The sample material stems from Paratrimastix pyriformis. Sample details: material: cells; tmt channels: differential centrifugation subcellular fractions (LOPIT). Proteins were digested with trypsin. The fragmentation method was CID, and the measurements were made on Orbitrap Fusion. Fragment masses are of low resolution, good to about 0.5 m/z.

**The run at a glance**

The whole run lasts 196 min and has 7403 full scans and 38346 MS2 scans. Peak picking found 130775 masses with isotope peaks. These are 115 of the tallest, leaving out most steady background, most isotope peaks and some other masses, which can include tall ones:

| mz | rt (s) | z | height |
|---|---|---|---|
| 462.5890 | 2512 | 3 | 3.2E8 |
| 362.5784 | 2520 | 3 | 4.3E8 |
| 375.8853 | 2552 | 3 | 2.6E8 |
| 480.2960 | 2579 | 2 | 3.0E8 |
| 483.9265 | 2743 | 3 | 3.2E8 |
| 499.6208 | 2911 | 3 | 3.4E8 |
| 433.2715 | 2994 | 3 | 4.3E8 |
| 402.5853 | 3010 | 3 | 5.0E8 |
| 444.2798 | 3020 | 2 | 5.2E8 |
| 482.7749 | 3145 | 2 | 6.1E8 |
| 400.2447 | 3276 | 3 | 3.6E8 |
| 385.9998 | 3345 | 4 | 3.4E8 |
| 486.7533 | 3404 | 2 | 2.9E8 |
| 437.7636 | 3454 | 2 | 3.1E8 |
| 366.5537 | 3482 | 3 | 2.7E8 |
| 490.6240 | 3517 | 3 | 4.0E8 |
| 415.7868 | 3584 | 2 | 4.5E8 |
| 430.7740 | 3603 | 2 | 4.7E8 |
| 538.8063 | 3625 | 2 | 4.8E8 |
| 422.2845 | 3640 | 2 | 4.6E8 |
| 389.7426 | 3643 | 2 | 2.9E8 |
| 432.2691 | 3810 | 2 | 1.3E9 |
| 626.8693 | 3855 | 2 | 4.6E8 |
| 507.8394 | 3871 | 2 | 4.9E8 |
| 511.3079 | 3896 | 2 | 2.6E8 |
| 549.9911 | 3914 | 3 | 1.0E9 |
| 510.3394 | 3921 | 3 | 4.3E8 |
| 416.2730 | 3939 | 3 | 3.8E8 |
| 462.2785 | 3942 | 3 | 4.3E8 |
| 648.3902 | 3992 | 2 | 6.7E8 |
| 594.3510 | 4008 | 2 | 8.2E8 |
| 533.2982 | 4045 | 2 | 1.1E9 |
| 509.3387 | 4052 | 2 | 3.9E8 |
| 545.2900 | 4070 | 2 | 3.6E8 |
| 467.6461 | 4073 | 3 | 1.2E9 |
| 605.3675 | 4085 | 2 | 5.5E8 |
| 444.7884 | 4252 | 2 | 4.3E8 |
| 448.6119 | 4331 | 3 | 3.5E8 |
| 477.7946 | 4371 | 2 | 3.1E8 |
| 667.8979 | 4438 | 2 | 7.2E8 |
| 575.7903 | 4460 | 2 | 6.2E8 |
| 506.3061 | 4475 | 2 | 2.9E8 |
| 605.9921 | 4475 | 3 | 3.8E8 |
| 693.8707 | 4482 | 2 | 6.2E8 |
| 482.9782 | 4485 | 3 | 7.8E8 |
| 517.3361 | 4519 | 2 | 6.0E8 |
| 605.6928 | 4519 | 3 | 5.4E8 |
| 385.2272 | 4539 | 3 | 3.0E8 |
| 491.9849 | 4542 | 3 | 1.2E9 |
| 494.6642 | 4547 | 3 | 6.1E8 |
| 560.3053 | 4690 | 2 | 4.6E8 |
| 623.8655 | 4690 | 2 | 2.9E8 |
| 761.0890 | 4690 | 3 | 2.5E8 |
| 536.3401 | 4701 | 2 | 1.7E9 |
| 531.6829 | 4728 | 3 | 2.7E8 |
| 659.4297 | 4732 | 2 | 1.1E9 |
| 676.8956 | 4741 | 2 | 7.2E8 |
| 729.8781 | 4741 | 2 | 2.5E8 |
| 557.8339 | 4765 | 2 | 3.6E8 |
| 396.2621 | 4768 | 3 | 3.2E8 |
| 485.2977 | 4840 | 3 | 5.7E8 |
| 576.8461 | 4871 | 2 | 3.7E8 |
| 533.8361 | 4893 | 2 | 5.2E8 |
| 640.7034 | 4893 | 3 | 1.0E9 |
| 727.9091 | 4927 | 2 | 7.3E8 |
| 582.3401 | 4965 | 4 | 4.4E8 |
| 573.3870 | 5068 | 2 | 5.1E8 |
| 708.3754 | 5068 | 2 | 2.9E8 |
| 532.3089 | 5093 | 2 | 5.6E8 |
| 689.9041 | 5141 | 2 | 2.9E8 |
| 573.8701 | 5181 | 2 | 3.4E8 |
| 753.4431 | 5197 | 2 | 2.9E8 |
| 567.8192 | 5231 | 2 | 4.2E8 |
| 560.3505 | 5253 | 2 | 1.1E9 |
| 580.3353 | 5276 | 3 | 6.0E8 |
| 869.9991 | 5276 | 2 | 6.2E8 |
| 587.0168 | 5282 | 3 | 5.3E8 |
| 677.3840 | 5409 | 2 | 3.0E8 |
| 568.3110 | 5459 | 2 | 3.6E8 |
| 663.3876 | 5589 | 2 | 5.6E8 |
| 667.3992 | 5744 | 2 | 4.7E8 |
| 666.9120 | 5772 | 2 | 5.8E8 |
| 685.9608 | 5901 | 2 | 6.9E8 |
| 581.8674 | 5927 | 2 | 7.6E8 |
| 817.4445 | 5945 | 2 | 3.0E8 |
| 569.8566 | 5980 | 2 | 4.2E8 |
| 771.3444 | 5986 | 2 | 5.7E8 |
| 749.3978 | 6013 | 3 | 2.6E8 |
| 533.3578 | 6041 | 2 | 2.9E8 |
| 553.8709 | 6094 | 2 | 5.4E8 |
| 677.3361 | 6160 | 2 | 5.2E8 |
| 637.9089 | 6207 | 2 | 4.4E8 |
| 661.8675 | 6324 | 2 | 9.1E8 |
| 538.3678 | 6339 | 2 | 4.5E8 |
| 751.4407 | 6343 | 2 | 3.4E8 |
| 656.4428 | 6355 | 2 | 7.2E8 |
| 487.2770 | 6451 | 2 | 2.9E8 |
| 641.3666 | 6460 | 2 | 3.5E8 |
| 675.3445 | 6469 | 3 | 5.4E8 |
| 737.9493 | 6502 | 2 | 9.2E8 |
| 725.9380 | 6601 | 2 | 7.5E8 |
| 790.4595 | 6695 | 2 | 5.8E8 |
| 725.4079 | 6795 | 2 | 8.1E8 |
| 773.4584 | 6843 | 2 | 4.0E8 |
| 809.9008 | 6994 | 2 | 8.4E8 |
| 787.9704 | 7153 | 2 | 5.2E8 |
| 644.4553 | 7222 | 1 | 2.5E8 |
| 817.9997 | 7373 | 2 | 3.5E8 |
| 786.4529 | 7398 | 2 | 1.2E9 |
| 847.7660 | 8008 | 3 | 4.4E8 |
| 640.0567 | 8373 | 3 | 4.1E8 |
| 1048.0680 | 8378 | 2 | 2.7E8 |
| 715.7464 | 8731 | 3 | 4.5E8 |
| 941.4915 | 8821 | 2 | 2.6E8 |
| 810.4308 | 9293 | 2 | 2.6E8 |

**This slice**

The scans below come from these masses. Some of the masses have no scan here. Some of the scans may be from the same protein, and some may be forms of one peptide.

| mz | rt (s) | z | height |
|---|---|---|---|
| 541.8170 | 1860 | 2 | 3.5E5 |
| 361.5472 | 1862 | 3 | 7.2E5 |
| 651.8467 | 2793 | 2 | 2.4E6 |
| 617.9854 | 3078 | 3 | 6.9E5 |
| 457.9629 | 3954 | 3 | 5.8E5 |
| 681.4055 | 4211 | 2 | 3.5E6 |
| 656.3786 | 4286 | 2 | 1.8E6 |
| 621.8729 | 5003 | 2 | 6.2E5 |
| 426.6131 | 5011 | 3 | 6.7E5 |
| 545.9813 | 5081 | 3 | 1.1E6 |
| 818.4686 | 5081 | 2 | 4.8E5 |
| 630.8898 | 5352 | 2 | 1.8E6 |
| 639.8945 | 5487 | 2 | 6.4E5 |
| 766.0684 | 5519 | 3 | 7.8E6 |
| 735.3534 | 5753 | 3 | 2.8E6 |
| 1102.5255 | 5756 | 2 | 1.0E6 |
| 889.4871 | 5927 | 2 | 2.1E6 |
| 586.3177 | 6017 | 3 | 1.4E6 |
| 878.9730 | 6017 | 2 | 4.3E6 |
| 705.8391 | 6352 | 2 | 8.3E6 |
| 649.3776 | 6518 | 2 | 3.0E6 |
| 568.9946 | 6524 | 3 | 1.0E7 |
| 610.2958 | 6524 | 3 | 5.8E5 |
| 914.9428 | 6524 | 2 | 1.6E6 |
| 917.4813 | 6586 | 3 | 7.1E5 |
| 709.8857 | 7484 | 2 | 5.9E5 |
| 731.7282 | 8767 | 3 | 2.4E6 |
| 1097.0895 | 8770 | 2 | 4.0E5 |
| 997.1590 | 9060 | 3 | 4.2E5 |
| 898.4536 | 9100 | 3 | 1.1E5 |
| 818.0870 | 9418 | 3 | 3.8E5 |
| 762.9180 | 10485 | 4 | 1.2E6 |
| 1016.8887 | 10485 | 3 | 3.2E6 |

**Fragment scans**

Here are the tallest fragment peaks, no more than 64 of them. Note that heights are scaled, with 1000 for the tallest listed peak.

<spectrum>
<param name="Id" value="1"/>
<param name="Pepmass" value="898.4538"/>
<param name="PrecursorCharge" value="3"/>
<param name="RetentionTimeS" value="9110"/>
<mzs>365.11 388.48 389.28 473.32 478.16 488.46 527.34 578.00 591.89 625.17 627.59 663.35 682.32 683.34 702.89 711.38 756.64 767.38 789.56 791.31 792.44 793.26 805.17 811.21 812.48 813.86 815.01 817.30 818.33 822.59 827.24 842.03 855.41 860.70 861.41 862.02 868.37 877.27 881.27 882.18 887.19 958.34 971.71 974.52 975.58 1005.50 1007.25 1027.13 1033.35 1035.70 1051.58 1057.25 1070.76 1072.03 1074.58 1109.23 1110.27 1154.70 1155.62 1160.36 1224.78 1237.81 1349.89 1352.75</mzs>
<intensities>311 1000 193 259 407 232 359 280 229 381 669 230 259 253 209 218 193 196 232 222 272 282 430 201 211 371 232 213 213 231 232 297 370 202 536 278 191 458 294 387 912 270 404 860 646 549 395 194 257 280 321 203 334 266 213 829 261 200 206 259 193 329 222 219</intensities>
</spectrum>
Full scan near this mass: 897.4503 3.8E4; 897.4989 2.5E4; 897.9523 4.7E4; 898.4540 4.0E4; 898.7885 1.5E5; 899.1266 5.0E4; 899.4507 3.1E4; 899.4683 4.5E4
Peaks accounted for:
365.11,y_2
478.16,y_3
625.17,y_4
682.32,y_5
958.34,y_7
860.70,y_14^2
974.52,b_8
868.37,b_15^2
702.89,y_11-18^2
855.41,b_7-18
627.59,b_11-18^2
811.21,y_6 or b_14^2
975.58,b_8 M+1
First choice: (+229.16)-GTPPPPPTPTVADYDFEGFLW(+3.99)R 0.40

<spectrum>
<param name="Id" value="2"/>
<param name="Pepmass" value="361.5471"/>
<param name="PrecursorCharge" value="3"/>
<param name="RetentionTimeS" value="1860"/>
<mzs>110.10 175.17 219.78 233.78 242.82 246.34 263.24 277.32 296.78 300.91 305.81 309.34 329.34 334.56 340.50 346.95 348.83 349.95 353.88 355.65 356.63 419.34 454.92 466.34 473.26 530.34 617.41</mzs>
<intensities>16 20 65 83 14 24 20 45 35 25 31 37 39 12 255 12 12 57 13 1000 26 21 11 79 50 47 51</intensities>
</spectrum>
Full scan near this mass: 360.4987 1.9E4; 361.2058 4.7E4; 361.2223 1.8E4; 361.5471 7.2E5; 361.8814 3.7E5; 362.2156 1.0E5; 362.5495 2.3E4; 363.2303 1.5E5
Peaks accounted for:
175.17,y_1
473.26,y_4
530.34,y_5
617.41,y_6
309.34,y_6^2
329.34,b_1
466.34,b_2
233.78,b_2^2
277.32,b_3^2
305.81,b_4^2
419.34,b_6^2
296.78,b_4-18^2
355.65,p-18^3
110.10,imm(H)
First choice: (+229.16)-VHSGNLAR 0.99

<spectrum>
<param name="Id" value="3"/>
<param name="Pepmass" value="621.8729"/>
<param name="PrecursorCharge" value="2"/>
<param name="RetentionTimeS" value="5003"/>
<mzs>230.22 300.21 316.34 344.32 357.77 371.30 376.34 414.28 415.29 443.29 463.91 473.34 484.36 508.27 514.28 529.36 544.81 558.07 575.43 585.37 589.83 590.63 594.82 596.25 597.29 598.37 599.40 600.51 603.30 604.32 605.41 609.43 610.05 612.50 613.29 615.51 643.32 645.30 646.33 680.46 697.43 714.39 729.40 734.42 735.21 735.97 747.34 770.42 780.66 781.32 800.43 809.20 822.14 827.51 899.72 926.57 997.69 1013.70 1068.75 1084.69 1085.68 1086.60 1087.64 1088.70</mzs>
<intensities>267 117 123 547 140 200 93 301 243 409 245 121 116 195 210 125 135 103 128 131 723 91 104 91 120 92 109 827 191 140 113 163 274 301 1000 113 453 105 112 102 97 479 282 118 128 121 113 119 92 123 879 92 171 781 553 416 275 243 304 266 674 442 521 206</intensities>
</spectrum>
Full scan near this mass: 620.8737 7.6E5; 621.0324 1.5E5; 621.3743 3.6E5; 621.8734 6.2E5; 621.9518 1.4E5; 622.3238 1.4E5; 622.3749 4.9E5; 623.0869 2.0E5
Peaks accounted for:
529.36,y_5
600.51,y_6
899.72,y_9
344.32,b_2
415.29,b_3
643.32,b_5
714.39,b_6
827.51,b_7
926.57,b_8
997.69,b_9
1068.75,b_10
300.21,y_3-17
316.34,a_2
613.29,p-18^2
First choice: (+229.16)-GGADIALVAAR 0.99

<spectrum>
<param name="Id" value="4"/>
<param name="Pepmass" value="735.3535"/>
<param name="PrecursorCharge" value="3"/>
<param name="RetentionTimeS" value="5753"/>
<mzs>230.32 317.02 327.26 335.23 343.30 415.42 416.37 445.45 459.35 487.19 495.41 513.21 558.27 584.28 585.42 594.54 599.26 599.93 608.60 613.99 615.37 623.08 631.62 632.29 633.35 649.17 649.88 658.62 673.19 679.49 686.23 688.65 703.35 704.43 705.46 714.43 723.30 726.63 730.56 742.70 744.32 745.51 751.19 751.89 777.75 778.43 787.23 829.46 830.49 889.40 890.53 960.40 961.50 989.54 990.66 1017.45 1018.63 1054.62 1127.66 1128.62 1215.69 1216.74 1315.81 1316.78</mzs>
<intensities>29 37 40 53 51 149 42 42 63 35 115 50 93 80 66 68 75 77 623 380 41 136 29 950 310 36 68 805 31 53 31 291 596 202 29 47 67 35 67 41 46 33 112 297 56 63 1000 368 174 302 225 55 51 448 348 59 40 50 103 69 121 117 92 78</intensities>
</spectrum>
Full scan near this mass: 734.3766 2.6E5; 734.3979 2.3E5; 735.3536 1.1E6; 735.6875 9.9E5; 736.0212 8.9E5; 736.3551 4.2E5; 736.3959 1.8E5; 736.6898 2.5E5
Peaks accounted for:
335.23,y_2
632.29,y_5
703.35,y_6
889.40,y_7
960.40,y_8
1017.45,y_9
1215.69,y_11
608.60,y_11^2
688.65,y_12^2
459.35,b_3
558.27,b_4
615.37,b_5
829.46,b_7
415.42,b_7^2
989.54,b_8
495.41,b_8^2
594.54,b_10^2
623.08,b_11^2
1315.81,b_12
658.62,b_12^2
751.19,b_13^2
787.23,b_14^2
599.26,y_11-18^2
613.99,b_11-18^2
633.35,y_5 M+1
704.43,y_6 M+1
830.49,b_7 M+1
990.66,b_8 M+1
1018.63,y_9 M+1
1316.78,b_12 M+1
First choice: (+229.16)-SAAVGDVC(+57.02)PTGAWAPAEC(+57.02)R 0.99

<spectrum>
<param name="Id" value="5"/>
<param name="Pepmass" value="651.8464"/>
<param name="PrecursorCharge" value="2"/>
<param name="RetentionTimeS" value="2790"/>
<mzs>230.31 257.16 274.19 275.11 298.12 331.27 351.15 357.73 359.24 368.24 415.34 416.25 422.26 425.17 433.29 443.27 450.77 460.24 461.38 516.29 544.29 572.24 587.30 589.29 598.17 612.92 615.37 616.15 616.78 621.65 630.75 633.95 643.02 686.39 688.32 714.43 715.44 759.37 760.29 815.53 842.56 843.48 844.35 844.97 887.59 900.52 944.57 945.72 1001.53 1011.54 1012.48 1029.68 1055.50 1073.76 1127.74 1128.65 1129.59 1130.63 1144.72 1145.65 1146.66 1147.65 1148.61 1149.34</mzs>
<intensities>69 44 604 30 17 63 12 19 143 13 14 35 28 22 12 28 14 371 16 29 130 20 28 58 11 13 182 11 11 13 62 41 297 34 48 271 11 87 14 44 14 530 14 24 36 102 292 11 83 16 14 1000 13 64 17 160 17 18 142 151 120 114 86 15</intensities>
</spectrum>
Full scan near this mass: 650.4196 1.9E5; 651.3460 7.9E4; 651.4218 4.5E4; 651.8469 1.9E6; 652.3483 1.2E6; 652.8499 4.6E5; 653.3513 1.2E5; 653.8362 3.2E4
Peaks accounted for:
274.19,y_2
460.24,y_4
589.29,y_5
688.32,y_6
759.37,y_7
887.59,y_8
944.57,y_9
359.24,b_1
416.25,b_2
544.29,b_3
615.37,b_4
714.43,b_5
843.48,b_6
900.52,b_7
1029.68,b_8
1128.65,b_9
257.16,y_2-17
443.27,y_4-17
331.27,a_1
516.29,a_3
587.30,a_4
686.39,a_5
815.53,a_6
1001.53,a_8
643.02,p-18^2
461.38,y_4 M+1
715.44,b_5 M+1
760.29,y_7 M+1
844.35,b_6 M+1
945.72,y_9 M+1
1129.59,b_9 M+1
First choice: (+229.16)-EGQAVEGEVR 0.99

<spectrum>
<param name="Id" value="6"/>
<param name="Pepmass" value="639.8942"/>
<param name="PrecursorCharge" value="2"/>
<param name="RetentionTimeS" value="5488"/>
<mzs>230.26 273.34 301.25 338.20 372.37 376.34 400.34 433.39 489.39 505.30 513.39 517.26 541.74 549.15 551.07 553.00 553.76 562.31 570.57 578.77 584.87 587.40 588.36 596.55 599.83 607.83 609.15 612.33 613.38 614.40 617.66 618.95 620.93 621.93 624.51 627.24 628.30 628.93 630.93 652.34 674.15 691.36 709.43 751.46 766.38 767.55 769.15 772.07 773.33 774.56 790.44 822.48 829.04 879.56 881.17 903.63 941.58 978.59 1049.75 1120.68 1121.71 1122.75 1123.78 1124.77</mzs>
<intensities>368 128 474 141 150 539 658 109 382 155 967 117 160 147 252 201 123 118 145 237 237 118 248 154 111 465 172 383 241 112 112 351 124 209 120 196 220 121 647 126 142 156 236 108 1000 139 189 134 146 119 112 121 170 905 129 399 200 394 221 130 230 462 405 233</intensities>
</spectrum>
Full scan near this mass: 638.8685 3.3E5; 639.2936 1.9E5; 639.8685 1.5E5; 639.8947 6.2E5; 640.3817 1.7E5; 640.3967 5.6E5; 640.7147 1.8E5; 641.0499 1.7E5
Peaks accounted for:
376.34,y_1
505.30,y_2
652.34,y_3
709.43,y_4
766.38,y_5
879.56,y_6
978.59,y_7
301.25,b_1
400.34,b_2
513.39,b_3
570.57,b_4
903.63,b_7
273.34,a_1
372.37,a_2
630.93,p-18^2
767.55,y_5 M+1
First choice: (+229.16)-AVIGGFEK(+229.16) 0.99

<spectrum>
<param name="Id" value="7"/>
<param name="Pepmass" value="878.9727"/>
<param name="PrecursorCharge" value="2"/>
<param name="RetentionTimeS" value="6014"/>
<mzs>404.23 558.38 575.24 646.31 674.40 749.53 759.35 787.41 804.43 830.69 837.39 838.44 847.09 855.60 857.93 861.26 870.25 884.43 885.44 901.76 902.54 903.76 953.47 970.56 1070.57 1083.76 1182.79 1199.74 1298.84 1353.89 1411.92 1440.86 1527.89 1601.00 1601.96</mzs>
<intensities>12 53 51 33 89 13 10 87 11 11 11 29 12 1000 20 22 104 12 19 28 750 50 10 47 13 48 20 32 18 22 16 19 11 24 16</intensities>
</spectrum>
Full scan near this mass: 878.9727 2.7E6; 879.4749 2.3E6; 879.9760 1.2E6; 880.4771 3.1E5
Peaks accounted for:
855.60,y_8
970.56,y_9
1083.76,y_10
1353.89,y_13
575.24,b_4
674.40,b_5
787.41,b_6
902.54,b_7
1199.74,b_10
1298.84,b_11
1411.92,b_12
838.44,y_8-17
870.25,p-18^2
First choice: (+229.16)-SSGNVIDPAEVINGR 0.99

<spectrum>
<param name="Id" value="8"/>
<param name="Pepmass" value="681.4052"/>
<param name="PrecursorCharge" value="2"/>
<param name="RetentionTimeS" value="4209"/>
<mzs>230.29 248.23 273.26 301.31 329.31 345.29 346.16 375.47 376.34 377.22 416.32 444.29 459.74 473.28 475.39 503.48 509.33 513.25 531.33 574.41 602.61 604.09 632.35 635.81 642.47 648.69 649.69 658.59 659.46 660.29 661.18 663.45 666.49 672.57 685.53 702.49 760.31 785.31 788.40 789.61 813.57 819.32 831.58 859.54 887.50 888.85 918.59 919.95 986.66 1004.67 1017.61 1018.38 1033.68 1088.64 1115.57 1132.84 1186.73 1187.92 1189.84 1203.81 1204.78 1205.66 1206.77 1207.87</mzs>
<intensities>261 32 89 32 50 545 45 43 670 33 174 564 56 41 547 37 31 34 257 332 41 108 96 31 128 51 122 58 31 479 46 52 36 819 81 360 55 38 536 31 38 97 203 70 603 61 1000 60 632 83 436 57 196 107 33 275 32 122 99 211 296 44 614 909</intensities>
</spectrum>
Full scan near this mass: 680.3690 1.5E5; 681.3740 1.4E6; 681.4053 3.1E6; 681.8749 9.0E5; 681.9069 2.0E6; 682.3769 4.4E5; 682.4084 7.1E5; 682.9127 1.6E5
Peaks accounted for:
376.34,y_1
475.39,y_2
574.41,y_3
702.49,y_4
831.58,y_5
918.59,y_6
459.74,y_6^2
1017.61,y_7
509.33,y_7^2
345.29,b_1
444.29,b_2
531.33,b_3
660.29,b_4
788.40,b_5
887.50,b_6
986.66,b_7
685.53,y_4-17
813.57,y_5-18
513.25,b_3-18
642.47,b_4-18
416.32,a_2
503.48,a_3
632.35,a_4
859.54,a_6
672.57,p-18^2
377.22,y_1 M+1
661.18,b_4 M+1
First choice: (+229.16)-DVSEQVVK(+229.16) 0.99

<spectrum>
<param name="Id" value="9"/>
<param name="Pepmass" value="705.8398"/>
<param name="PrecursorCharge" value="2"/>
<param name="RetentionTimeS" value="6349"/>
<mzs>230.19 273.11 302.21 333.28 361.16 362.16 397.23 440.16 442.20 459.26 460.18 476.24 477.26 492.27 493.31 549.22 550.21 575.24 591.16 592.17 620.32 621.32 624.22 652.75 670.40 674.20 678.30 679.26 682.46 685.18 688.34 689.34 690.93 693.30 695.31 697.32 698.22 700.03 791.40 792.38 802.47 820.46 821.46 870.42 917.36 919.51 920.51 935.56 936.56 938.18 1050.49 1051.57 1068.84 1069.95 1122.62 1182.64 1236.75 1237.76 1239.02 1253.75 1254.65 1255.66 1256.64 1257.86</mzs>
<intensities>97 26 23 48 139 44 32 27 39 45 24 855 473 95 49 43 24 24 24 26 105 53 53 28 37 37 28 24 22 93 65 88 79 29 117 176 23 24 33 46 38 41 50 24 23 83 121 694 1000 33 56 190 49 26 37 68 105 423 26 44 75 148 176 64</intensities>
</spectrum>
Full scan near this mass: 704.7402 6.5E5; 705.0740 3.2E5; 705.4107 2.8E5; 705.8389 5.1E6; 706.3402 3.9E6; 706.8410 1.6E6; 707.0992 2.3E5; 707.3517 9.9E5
Peaks accounted for:
476.24,y_3
591.16,y_4
791.40,y_6
919.51,y_8
1050.49,y_9
361.16,b_1
492.27,b_2
549.22,b_3
620.32,b_4
820.46,b_6
935.56,b_7
1236.75,b_9
273.11,y_2-17
459.26,y_3-17
689.34,b_5-18
802.47,b_6-18
333.28,a_1
362.16,b_1 M+1
621.32,b_4 M+1
First choice: (+229.16)-MMGASLDWDR 0.99

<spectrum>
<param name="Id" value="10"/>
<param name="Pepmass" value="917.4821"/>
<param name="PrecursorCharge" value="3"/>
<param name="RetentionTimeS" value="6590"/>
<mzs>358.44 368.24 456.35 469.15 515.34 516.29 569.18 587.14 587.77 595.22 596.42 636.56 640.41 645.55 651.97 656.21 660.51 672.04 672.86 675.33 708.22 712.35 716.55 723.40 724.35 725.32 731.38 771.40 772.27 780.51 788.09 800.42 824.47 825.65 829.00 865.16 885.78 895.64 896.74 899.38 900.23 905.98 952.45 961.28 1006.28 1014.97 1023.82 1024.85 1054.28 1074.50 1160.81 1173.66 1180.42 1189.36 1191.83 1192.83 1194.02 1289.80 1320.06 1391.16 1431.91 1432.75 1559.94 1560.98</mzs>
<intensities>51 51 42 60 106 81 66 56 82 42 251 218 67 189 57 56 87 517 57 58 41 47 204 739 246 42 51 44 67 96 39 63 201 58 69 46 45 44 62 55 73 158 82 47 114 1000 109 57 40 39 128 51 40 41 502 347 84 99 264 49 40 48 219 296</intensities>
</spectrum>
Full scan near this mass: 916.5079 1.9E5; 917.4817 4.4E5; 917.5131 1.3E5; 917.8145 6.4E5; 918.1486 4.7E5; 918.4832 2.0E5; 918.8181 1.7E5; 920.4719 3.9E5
Peaks accounted for:
723.40,y_7
824.47,y_8
952.45,y_9
1023.82,y_10
1191.83,y_12
596.42,y_12^2
1320.06,y_13
660.51,y_13^2
456.35,b_2
640.41,b_4
1074.50,b_7
1289.80,b_9
645.55,b_9^2
1431.91,b_11
716.55,b_11^2
1559.94,b_12
780.51,b_12^2
829.00,b_13^2
900.23,b_15^2
1014.97,b_17^2
1054.28,b_18-18^2
1160.81,a_8
587.77,y_12-18^2 or y_12-17^2
724.35,y_7 M+1
825.65,y_8 M+1
1024.85,y_10 M+1
1192.83,y_12 M+1
First choice: (+229.16)-LLLAC(+57.02)C(+57.02)NNTAAQPAAQTPPSGPLR 0.99

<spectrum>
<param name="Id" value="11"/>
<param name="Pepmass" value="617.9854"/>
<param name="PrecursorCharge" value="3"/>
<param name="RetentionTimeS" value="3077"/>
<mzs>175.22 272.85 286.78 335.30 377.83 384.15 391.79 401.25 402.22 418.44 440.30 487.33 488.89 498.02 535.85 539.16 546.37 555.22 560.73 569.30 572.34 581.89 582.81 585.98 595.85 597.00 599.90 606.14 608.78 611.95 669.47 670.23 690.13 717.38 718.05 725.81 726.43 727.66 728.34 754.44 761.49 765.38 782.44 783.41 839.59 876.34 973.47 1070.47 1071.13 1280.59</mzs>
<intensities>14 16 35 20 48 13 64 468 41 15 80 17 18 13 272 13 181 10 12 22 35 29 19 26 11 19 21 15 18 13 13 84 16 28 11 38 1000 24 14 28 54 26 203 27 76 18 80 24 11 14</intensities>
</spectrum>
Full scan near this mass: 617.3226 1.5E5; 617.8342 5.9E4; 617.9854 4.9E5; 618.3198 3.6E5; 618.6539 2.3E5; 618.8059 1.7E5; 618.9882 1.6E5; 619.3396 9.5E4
Peaks accounted for:
401.25,y_3
761.49,y_7
876.34,y_8
973.47,y_9
1070.47,y_10
535.85,y_10^2
1280.59,y_12
572.34,b_3
286.78,b_3^2
335.30,b_4^2
782.44,b_5
391.79,b_5^2
440.30,b_6^2
546.37,b_8^2
581.89,b_9^2
726.43,b_12^2
839.59,b_14^2
765.38,b_5-17
717.38,b_12-18^2
754.44,a_5
402.22,y_3 M+1
783.41,b_5 M+1
First choice: (+229.16)-RGEPLPPDASSDPER 0.99

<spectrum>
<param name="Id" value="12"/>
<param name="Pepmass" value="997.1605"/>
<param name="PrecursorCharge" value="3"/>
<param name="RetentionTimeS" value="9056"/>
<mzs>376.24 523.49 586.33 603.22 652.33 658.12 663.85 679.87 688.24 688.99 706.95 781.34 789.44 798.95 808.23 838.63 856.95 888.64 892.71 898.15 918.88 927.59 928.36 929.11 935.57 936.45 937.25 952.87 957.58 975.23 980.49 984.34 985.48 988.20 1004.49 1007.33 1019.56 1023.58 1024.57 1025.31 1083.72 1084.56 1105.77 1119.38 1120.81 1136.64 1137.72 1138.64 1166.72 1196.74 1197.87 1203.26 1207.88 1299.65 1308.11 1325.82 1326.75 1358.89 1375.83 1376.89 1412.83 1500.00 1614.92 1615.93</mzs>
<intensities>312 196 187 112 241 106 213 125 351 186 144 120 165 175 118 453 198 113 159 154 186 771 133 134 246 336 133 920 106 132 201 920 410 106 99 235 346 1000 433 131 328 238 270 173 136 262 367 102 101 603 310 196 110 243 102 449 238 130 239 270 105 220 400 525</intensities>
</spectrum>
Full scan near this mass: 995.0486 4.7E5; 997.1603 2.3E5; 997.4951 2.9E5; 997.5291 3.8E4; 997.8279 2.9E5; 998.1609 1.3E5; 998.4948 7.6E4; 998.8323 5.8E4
Peaks accounted for:
376.24,y_1
523.49,y_2
652.33,y_3
781.34,y_4
838.63,y_5
952.87,y_6
1023.58,y_7
1136.64,y_8
1207.88,y_9
1375.83,y_11
688.24,y_11^2
603.22,b_3
936.45,b_6
1083.72,b_7
1196.74,b_8
1325.82,b_9
1412.83,b_10
1500.00,b_11
1614.92,b_12
808.23,b_12^2
927.59,b_15^2
984.34,b_16^2
1019.56,b_17^2
935.57,y_6-17
888.64,y_15-18^2
586.33,b_3-17
798.95,b_12-18^2
975.23,b_16-18^2
789.44,b_5 or y_13^2
937.25,b_6 M+1
1024.57,y_7 M+1
1084.56,b_7 M+1
1197.87,b_8 M+1
1326.75,b_9 M+1
First choice: (+229.16)-NQMADFFIESSDPAAIANGEEFK(+229.16) 0.99

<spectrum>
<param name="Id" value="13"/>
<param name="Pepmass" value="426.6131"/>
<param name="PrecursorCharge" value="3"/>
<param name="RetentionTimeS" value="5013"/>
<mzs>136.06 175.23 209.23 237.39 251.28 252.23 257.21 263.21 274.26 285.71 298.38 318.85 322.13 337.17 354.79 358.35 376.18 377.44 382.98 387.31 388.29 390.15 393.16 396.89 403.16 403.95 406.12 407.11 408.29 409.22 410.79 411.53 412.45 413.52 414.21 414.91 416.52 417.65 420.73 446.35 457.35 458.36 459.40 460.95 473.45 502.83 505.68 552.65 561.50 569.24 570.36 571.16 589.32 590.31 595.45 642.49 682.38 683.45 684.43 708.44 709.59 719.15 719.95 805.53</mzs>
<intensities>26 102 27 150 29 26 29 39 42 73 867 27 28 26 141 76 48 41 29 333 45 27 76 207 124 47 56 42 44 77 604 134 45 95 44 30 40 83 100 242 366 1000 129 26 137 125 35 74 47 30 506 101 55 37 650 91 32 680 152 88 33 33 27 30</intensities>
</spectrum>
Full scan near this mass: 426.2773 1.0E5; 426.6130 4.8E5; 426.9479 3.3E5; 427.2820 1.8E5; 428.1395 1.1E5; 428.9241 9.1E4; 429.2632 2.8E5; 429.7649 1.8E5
Peaks accounted for:
175.23,y_1
274.26,y_2
387.31,y_3
458.36,y_4
595.45,y_5
298.38,y_5^2
708.44,y_6
354.79,y_6^2
411.53,y_7^2
460.95,y_8^2
358.35,b_1
457.35,b_2
570.36,b_3
683.45,b_4
410.79,b_5^2
446.35,b_6^2
502.83,b_7^2
257.21,y_2-17
420.73,p-18^3
388.29,y_3 M+1
459.40,y_4 M+1
571.16,b_3 M+1
684.43,b_4 M+1
709.59,y_6 M+1
First choice: (+229.16)-QVLLHALVR 0.99

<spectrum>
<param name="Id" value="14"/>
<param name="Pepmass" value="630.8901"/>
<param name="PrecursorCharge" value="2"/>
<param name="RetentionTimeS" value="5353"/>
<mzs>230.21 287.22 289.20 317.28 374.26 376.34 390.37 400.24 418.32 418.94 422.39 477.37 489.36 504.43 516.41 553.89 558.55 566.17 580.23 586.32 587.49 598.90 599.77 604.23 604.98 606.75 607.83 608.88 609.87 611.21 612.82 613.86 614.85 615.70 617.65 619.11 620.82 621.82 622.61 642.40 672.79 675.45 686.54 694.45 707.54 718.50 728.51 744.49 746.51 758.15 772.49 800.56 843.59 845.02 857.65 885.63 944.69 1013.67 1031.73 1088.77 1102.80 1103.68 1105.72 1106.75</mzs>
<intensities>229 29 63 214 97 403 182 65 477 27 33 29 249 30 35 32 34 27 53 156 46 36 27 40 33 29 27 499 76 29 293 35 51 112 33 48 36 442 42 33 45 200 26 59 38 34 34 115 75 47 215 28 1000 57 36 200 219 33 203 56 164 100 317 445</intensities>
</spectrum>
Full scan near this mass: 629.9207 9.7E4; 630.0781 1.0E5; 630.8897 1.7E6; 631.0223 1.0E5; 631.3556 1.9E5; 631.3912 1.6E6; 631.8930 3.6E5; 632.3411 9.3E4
Peaks accounted for:
376.34,y_1
489.36,y_2
675.45,y_3
746.51,y_4
843.59,y_5
422.39,y_5^2
944.69,y_6
317.28,b_1
418.32,b_2
586.32,b_4
772.49,b_5
885.63,b_6
728.51,y_4-18
400.24,b_2-18
289.20,a_1
390.37,a_2
744.49,a_5
621.82,p-18^2
587.49,b_4 M+1
First choice: (+229.16)-STPAWLK(+229.16) 0.99

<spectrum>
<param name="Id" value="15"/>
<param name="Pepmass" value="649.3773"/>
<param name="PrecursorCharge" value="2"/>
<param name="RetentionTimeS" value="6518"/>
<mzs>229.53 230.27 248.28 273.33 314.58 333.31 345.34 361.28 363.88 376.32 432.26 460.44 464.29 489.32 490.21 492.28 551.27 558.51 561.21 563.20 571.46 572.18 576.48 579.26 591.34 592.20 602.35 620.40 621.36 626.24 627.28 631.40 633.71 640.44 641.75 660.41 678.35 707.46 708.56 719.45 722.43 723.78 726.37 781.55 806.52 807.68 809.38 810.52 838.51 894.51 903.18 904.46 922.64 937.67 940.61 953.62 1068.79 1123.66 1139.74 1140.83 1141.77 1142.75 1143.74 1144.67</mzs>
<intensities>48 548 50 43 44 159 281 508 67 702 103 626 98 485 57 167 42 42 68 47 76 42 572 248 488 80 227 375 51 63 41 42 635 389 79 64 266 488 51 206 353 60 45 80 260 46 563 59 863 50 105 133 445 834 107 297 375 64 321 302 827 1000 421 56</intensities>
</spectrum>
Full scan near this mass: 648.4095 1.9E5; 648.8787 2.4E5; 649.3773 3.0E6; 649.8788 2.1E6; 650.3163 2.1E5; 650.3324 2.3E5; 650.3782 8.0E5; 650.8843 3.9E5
Peaks accounted for:
376.32,y_1
489.32,y_2
576.48,y_3
707.46,y_4
838.51,y_5
937.67,y_6
361.28,b_1
460.44,b_2
591.34,b_3
722.43,b_4
809.38,b_5
922.64,b_6
558.51,y_3-18
345.34,y_4-18^2
904.46,b_6-18
333.31,a_1
432.26,a_2
781.55,a_5
894.51,a_6
640.44,p-18^2
490.21,y_2 M+1
592.20,b_3 M+1
708.56,y_4 M+1
810.52,b_5 M+1
First choice: (+229.16)-MVMMSLK(+229.16) 0.99

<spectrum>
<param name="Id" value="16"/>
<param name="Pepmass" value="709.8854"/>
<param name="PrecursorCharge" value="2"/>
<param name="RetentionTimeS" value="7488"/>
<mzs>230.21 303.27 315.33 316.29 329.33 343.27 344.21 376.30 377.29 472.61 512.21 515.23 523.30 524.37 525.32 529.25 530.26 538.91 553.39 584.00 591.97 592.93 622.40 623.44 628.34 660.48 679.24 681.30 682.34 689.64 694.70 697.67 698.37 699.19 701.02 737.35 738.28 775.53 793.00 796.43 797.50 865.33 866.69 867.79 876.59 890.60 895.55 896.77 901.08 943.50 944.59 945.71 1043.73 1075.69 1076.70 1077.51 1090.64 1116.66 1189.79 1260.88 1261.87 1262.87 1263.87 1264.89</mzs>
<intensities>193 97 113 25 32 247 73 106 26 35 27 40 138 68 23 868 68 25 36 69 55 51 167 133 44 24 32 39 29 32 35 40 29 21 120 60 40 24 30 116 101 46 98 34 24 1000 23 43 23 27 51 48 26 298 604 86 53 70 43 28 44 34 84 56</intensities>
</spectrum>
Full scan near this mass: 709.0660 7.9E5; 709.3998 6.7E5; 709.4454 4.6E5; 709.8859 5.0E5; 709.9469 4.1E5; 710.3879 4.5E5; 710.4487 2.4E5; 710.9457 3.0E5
Peaks accounted for:
303.27,y_2
529.25,y_4
1090.64,y_8
329.33,b_1
628.34,b_3
775.53,b_4
890.60,b_5
1116.66,b_7
701.02,p-18^2
530.26,y_4 M+1
First choice: (+229.16)-VWIFDPEQR 0.95

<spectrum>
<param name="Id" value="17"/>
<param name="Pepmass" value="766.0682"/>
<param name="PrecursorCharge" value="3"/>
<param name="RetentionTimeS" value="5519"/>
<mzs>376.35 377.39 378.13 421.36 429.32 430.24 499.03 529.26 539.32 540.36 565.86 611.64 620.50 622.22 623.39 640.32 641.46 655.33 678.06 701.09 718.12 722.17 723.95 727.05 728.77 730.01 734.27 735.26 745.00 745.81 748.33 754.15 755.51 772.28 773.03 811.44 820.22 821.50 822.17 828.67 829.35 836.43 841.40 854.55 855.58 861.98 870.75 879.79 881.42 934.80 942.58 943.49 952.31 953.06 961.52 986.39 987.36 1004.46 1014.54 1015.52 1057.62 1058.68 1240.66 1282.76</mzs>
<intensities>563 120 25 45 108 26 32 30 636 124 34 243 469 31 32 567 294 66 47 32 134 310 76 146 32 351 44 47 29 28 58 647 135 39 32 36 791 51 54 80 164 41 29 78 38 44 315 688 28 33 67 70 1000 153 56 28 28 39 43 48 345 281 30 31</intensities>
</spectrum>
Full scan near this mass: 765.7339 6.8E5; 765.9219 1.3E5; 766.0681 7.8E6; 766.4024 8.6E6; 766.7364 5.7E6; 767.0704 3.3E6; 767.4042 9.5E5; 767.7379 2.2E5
Peaks accounted for:
376.35,y_1
539.32,y_2
640.32,y_3
854.55,y_5
1014.54,y_6
620.50,y_8^2
678.06,y_9^2
821.50,y_12^2
429.32,b_2
655.33,b_4
841.40,b_6
942.58,b_7
1057.62,b_8
529.26,b_8^2
1282.76,b_10
722.17,b_11^2
829.35,b_13^2
879.79,b_14^2
623.39,y_3-17
611.64,y_8-18^2
820.22,b_13-18^2
870.75,b_14-18^2
952.31,b_15-18^2
377.39,y_1 M+1
430.24,b_2 M+1
540.36,y_2 M+1
641.46,y_3 M+1
855.58,y_5 M+1
1058.68,b_8 M+1
First choice: (+229.16)-AQPEVSTDPQC(+57.02)TLTYK(+229.16) 0.99

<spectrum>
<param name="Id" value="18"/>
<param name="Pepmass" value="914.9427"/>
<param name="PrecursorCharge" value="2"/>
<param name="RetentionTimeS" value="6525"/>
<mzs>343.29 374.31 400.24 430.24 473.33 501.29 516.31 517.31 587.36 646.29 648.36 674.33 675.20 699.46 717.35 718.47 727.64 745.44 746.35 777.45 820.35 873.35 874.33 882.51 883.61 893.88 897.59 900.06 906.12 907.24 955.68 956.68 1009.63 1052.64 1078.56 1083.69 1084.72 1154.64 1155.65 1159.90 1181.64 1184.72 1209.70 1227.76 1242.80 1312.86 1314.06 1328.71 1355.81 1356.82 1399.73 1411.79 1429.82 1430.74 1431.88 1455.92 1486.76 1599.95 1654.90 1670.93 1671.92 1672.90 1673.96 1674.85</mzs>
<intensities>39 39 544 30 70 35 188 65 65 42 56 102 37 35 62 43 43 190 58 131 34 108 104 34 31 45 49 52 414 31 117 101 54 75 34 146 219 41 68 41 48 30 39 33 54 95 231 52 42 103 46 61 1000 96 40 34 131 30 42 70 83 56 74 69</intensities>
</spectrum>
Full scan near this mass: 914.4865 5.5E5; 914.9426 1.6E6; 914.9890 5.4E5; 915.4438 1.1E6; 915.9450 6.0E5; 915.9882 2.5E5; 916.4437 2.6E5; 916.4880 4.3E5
Peaks accounted for:
400.24,y_3
820.35,y_7
1052.64,y_9
1181.64,y_10
1328.71,y_11
1399.73,y_12
1486.76,y_13
343.29,b_1
430.24,b_2
501.29,b_3
648.36,b_4
777.45,b_5
1009.63,b_7
1227.76,b_9
1429.82,b_11
1654.90,b_13
1078.56,b_8-18
1209.70,b_9-18
1411.79,b_11-18
473.33,a_3
906.12,p-18^2
1430.74,b_11 M+1
First choice: (+229.16)-ISAFEMTSMSDPQR 0.99

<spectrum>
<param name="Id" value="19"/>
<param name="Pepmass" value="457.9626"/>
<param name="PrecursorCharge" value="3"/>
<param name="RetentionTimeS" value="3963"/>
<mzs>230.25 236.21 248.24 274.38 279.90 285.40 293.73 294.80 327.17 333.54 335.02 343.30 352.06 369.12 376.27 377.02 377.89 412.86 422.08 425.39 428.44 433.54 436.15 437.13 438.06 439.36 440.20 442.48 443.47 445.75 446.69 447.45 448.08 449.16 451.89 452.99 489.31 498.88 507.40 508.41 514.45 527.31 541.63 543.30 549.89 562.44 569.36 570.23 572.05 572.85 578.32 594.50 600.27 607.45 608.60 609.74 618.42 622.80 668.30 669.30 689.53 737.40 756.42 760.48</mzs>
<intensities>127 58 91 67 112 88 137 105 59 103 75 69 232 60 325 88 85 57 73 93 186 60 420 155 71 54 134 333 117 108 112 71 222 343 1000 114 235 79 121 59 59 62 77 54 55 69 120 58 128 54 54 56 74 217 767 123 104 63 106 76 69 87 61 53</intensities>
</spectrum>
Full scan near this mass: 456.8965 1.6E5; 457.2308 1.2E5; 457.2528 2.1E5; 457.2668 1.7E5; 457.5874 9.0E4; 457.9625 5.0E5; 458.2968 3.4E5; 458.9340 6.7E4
Peaks accounted for:
376.27,y_1
489.31,y_2
618.42,y_3
689.53,y_4
293.73,b_3^2
442.48,b_6^2
498.88,b_7^2
569.36,b_3-17
451.89,p-18^3
570.23,b_3-17 M+1
First choice: (+229.16)-RLSPAELK(+229.16) 0.99

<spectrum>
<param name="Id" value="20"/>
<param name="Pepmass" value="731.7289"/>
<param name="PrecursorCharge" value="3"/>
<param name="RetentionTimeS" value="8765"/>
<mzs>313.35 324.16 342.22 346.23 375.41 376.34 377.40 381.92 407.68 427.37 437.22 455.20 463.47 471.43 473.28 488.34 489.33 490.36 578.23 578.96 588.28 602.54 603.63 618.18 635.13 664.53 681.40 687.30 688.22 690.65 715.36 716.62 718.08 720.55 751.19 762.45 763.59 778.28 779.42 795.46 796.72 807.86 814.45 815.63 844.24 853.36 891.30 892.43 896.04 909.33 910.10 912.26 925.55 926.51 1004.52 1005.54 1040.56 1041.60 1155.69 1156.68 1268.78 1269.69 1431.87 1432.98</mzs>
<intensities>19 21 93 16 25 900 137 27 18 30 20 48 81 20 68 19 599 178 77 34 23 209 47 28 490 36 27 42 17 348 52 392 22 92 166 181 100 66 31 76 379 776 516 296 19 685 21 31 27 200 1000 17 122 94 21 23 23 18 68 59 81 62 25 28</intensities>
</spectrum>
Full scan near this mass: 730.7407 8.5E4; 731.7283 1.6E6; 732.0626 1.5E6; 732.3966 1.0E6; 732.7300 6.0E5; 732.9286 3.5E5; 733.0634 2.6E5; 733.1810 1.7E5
Peaks accounted for:
376.34,y_1
602.54,y_3
762.45,y_4
381.92,y_4^2
925.55,y_5
463.47,y_5^2
690.65,y_9^2
715.36,b_5
814.45,b_6
1040.56,b_8
1155.69,b_9
578.23,b_9^2
1268.78,b_10
635.13,b_10^2
1431.87,b_11
716.62,b_11^2
796.72,b_12^2
909.33,b_14^2
681.40,y_9-18^2
795.46,y_11-18^2
489.33,b_3 or y_2
853.36,y_12^2 or b_13^2
377.40,y_1 M+1
603.63,y_3 M+1
763.59,y_4 M+1
815.63,b_6 M+1
1041.60,b_8 M+1
1156.68,b_9 M+1
1269.69,b_10 M+1
1432.98,b_11 M+1
First choice: (+229.16)-GMAPEVPEDIYC(+57.02)LIK(+229.16) 0.99

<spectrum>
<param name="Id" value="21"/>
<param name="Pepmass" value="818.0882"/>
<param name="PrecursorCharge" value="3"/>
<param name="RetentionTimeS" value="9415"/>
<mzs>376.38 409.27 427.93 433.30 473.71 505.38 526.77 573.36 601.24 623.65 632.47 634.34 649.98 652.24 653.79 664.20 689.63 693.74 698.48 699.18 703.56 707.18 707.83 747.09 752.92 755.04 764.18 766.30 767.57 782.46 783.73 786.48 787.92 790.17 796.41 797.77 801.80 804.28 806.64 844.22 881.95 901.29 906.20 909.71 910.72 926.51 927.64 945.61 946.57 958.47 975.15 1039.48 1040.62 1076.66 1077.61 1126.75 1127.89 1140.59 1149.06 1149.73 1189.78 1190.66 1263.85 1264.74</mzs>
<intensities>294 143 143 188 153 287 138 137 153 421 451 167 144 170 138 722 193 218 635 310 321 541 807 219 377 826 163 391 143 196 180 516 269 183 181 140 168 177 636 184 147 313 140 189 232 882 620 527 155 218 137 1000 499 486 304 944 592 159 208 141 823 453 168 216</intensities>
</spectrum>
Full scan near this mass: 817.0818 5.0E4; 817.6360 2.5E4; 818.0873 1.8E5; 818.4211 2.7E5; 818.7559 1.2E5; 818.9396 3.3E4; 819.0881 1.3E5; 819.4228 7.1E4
Peaks accounted for:
376.38,y_1
505.38,y_2
652.24,y_3
766.30,y_4
926.51,y_5
1126.75,y_7
1263.85,y_8
632.47,y_8^2
790.17,y_11^2
945.61,b_6
1076.66,b_7
1189.78,b_8
664.20,b_9^2
707.83,b_10^2
764.18,b_11^2
844.22,b_12^2
901.29,b_13^2
573.36,a_3
1039.48,y_6 or b_15^2
927.64,y_5 M+1
946.57,b_6 M+1
1077.61,b_7 M+1
1127.89,y_7 M+1
1190.66,b_8 M+1
First choice: (+229.16)-LEELC(+57.02)AMLHSIC(+57.02)NFEK(+229.16) 0.99

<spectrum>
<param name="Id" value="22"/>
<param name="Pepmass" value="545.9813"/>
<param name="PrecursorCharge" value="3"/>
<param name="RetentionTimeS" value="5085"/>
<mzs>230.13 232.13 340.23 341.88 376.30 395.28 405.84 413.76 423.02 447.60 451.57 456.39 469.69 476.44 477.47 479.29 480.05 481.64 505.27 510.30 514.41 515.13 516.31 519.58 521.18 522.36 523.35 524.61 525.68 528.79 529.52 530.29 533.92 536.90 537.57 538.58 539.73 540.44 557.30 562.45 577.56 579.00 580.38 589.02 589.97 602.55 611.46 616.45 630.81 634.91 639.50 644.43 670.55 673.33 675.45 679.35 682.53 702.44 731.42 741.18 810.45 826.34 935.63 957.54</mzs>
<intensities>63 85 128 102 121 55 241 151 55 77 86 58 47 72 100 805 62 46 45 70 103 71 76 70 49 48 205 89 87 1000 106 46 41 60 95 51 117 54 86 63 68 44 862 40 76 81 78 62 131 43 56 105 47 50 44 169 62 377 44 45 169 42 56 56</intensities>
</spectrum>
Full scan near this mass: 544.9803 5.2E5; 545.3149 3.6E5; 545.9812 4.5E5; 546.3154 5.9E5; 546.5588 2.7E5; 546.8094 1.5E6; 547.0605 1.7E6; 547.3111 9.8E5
Peaks accounted for:
376.30,y_1
523.35,y_2
580.38,y_3
679.35,y_4
340.23,y_4^2
413.76,y_5^2
611.46,b_5
682.53,b_6
341.88,b_6^2
810.45,b_7
405.84,b_7^2
957.54,b_8
479.29,b_8^2
528.79,b_9^2
557.30,b_10^2
630.81,b_11^2
First choice: (+229.16)-AAAPAAQFVGM(+15.99)K(+229.16) 0.99

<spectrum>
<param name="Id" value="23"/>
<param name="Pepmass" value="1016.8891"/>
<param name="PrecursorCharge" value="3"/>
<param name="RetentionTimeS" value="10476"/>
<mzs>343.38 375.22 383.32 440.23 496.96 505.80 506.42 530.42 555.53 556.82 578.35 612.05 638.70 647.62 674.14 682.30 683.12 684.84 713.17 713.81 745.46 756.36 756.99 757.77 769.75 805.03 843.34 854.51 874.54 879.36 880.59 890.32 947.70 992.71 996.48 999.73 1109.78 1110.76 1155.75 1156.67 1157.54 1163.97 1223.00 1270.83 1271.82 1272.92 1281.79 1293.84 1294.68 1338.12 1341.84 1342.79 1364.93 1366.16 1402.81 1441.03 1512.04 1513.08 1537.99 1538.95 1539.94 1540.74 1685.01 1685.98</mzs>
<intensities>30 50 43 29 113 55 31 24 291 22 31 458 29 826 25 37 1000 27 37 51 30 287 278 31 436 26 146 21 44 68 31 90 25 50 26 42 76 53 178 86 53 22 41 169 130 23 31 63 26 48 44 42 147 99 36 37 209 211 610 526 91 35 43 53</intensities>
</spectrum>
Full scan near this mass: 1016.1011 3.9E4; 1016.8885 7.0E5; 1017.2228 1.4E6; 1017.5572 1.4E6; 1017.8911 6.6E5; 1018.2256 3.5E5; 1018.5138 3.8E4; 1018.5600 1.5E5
Peaks accounted for:
375.22,y_3
745.46,y_7
874.54,y_8
1155.75,y_11
1270.83,y_12
1341.84,y_13
1537.99,y_15
769.75,y_15^2
1685.01,y_16
843.34,y_16^2
343.38,b_1
1109.78,b_9
555.53,b_9^2
1223.00,b_10
612.05,b_10^2
1293.84,b_11
647.62,b_11^2
1364.93,b_12
683.12,b_12^2
1512.04,b_13
805.03,b_14^2
890.32,b_16^2
947.70,b_17^2
992.71,b_8-18
1110.76,b_9 M+1
1156.67,y_11 M+1
1271.82,y_12 M+1
1294.68,b_11 M+1
1342.79,y_13 M+1
1513.08,b_13 M+1
1538.95,y_15 M+1
1685.98,y_16 M+1
First choice: (+229.16)-LPGDTPSIVIAAFPVADPALEDAALEAR 0.99

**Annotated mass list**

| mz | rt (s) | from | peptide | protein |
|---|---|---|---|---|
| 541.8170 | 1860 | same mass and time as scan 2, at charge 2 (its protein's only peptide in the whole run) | (+229.16)-VHSGNLAR | Extracellular ribonuclease/nuclease fusion protein (A0ABQ8UPC7) (rests on one peptide) |
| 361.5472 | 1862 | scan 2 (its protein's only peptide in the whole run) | (+229.16)-VHSGNLAR | Extracellular ribonuclease/nuclease fusion protein (A0ABQ8UPC7) (rests on one peptide) |
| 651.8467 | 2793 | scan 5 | (+229.16)-EGQAVEGEVR | valine--tRNA ligase (A0ABQ8UM49) |
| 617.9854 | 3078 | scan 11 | (+229.16)-RGEPLPPDASSDPER | valine--tRNA ligase (A0ABQ8UM49) |
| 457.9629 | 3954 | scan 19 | (+229.16)-RLSPAELK(+229.16) | valine--tRNA ligase (A0ABQ8UM49) |
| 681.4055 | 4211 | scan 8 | (+229.16)-DVSEQVVK(+229.16) | 40S ribosomal protein S13 (A0ABQ8V238) |
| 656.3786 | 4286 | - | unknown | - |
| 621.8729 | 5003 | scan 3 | (+229.16)-GGADIALVAAR | Uncharacterized protein (A0ABQ8ULW4) |
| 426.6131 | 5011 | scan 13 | (+229.16)-QVLLHALVR | valine--tRNA ligase (A0ABQ8UM49) |
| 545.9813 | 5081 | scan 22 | (+229.16)-AAAPAAQFVGM(+15.99)K(+229.16) | valine--tRNA ligase (A0ABQ8UM49) |
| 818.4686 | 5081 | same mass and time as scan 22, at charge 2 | (+229.16)-AAAPAAQFVGM(+15.99)K(+229.16) | valine--tRNA ligase (A0ABQ8UM49) |
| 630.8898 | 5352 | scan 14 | (+229.16)-STPAWLK(+229.16) | 40S ribosomal protein S13 (A0ABQ8V238) |
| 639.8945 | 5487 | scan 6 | (+229.16)-AVIGGFEK(+229.16) | valine--tRNA ligase (A0ABQ8UM49) |
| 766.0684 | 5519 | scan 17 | (+229.16)-AQPEVSTDPQC(+57.02)TLTYK(+229.16) | valine--tRNA ligase (A0ABQ8UM49) |
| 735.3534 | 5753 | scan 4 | (+229.16)-SAAVGDVC(+57.02)PTGAWAPAEC(+57.02)R | Uncharacterized protein (A0ABQ8ULW4) |
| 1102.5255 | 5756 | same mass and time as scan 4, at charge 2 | (+229.16)-SAAVGDVC(+57.02)PTGAWAPAEC(+57.02)R | Uncharacterized protein (A0ABQ8ULW4) |
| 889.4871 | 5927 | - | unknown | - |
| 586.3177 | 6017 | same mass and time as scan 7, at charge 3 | (+229.16)-SSGNVIDPAEVINGR | valine--tRNA ligase (A0ABQ8UM49) |
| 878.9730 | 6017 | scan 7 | (+229.16)-SSGNVIDPAEVINGR | valine--tRNA ligase (A0ABQ8UM49) |
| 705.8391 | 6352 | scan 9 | (+229.16)-MMGASLDWDR | valine--tRNA ligase (A0ABQ8UM49) |
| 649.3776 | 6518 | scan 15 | (+229.16)-MVMMSLK(+229.16) | valine--tRNA ligase (A0ABQ8UM49) |
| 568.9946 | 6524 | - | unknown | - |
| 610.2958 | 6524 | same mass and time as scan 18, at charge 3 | (+229.16)-ISAFEMTSMSDPQR | Uncharacterized protein (A0ABQ8ULW4) |
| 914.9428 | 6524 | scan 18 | (+229.16)-ISAFEMTSMSDPQR | Uncharacterized protein (A0ABQ8ULW4) |
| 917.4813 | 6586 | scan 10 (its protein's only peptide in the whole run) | (+229.16)-LLLAC(+57.02)C(+57.02)NNTAAQPAAQTPPSGPLR | Long chain acyl-CoA synthetase 7 (A0ABQ8ULD1) (rests on one peptide) |
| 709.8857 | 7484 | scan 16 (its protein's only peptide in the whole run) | (+229.16)-VWIFDPEQR | Gamma-tubulin complex component 3 (A0ABQ8U6N5) (rests on one peptide) |
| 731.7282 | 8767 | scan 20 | (+229.16)-GMAPEVPEDIYC(+57.02)LIK(+229.16) | 40S ribosomal protein S13 (A0ABQ8V238) |
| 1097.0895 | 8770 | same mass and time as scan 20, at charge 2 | (+229.16)-GMAPEVPEDIYC(+57.02)LIK(+229.16) | 40S ribosomal protein S13 (A0ABQ8V238) |
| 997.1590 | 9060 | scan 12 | (+229.16)-NQMADFFIESSDPAAIANGEEFK(+229.16) | valine--tRNA ligase (A0ABQ8UM49) |
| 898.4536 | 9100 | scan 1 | (+229.16)-GTPPPPPTPTVADYDFEGFLW(+3.99)R (only a guess) | valine--tRNA ligase (A0ABQ8UM49), if the peptide is right |
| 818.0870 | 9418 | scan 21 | (+229.16)-LEELC(+57.02)AMLHSIC(+57.02)NFEK(+229.16) | valine--tRNA ligase (A0ABQ8UM49) |
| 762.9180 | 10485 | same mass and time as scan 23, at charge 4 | (+229.16)-LPGDTPSIVIAAFPVADPALEDAALEAR | valine--tRNA ligase (A0ABQ8UM49) |
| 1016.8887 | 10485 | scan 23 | (+229.16)-LPGDTPSIVIAAFPVADPALEDAALEAR | valine--tRNA ligase (A0ABQ8UM49) |

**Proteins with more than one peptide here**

- Scans 3, 4 and 18: 3 peptides of Uncharacterized protein (PAPYR_3552, A0ABQ8ULW4). These scans cover residues 272-285, 512-522 and 569-587 of its 683 residues.
- Scans 5, 6, 7, 9, 11, 12, 13, 15, 17, 19, 21, 22 and 23: 13 peptides of valine--tRNA ligase (PAPYR_5117, A0ABQ8UM49). These scans cover residues 154-163, 358-369, 458-467, 489-503, 583-589, 598-606, 616-630, 732-739, 762-769, 857-884, 907-929, 1003-1018 and 1277-1292 of its 1315 residues. Scan 1 may belong here too.
- Scans 8, 14 and 20: 3 peptides of 40S ribosomal protein S13 (PAPYR_401, A0ABQ8V238). These scans cover residues 21-27, 32-39 and 79-93 of its 151 residues.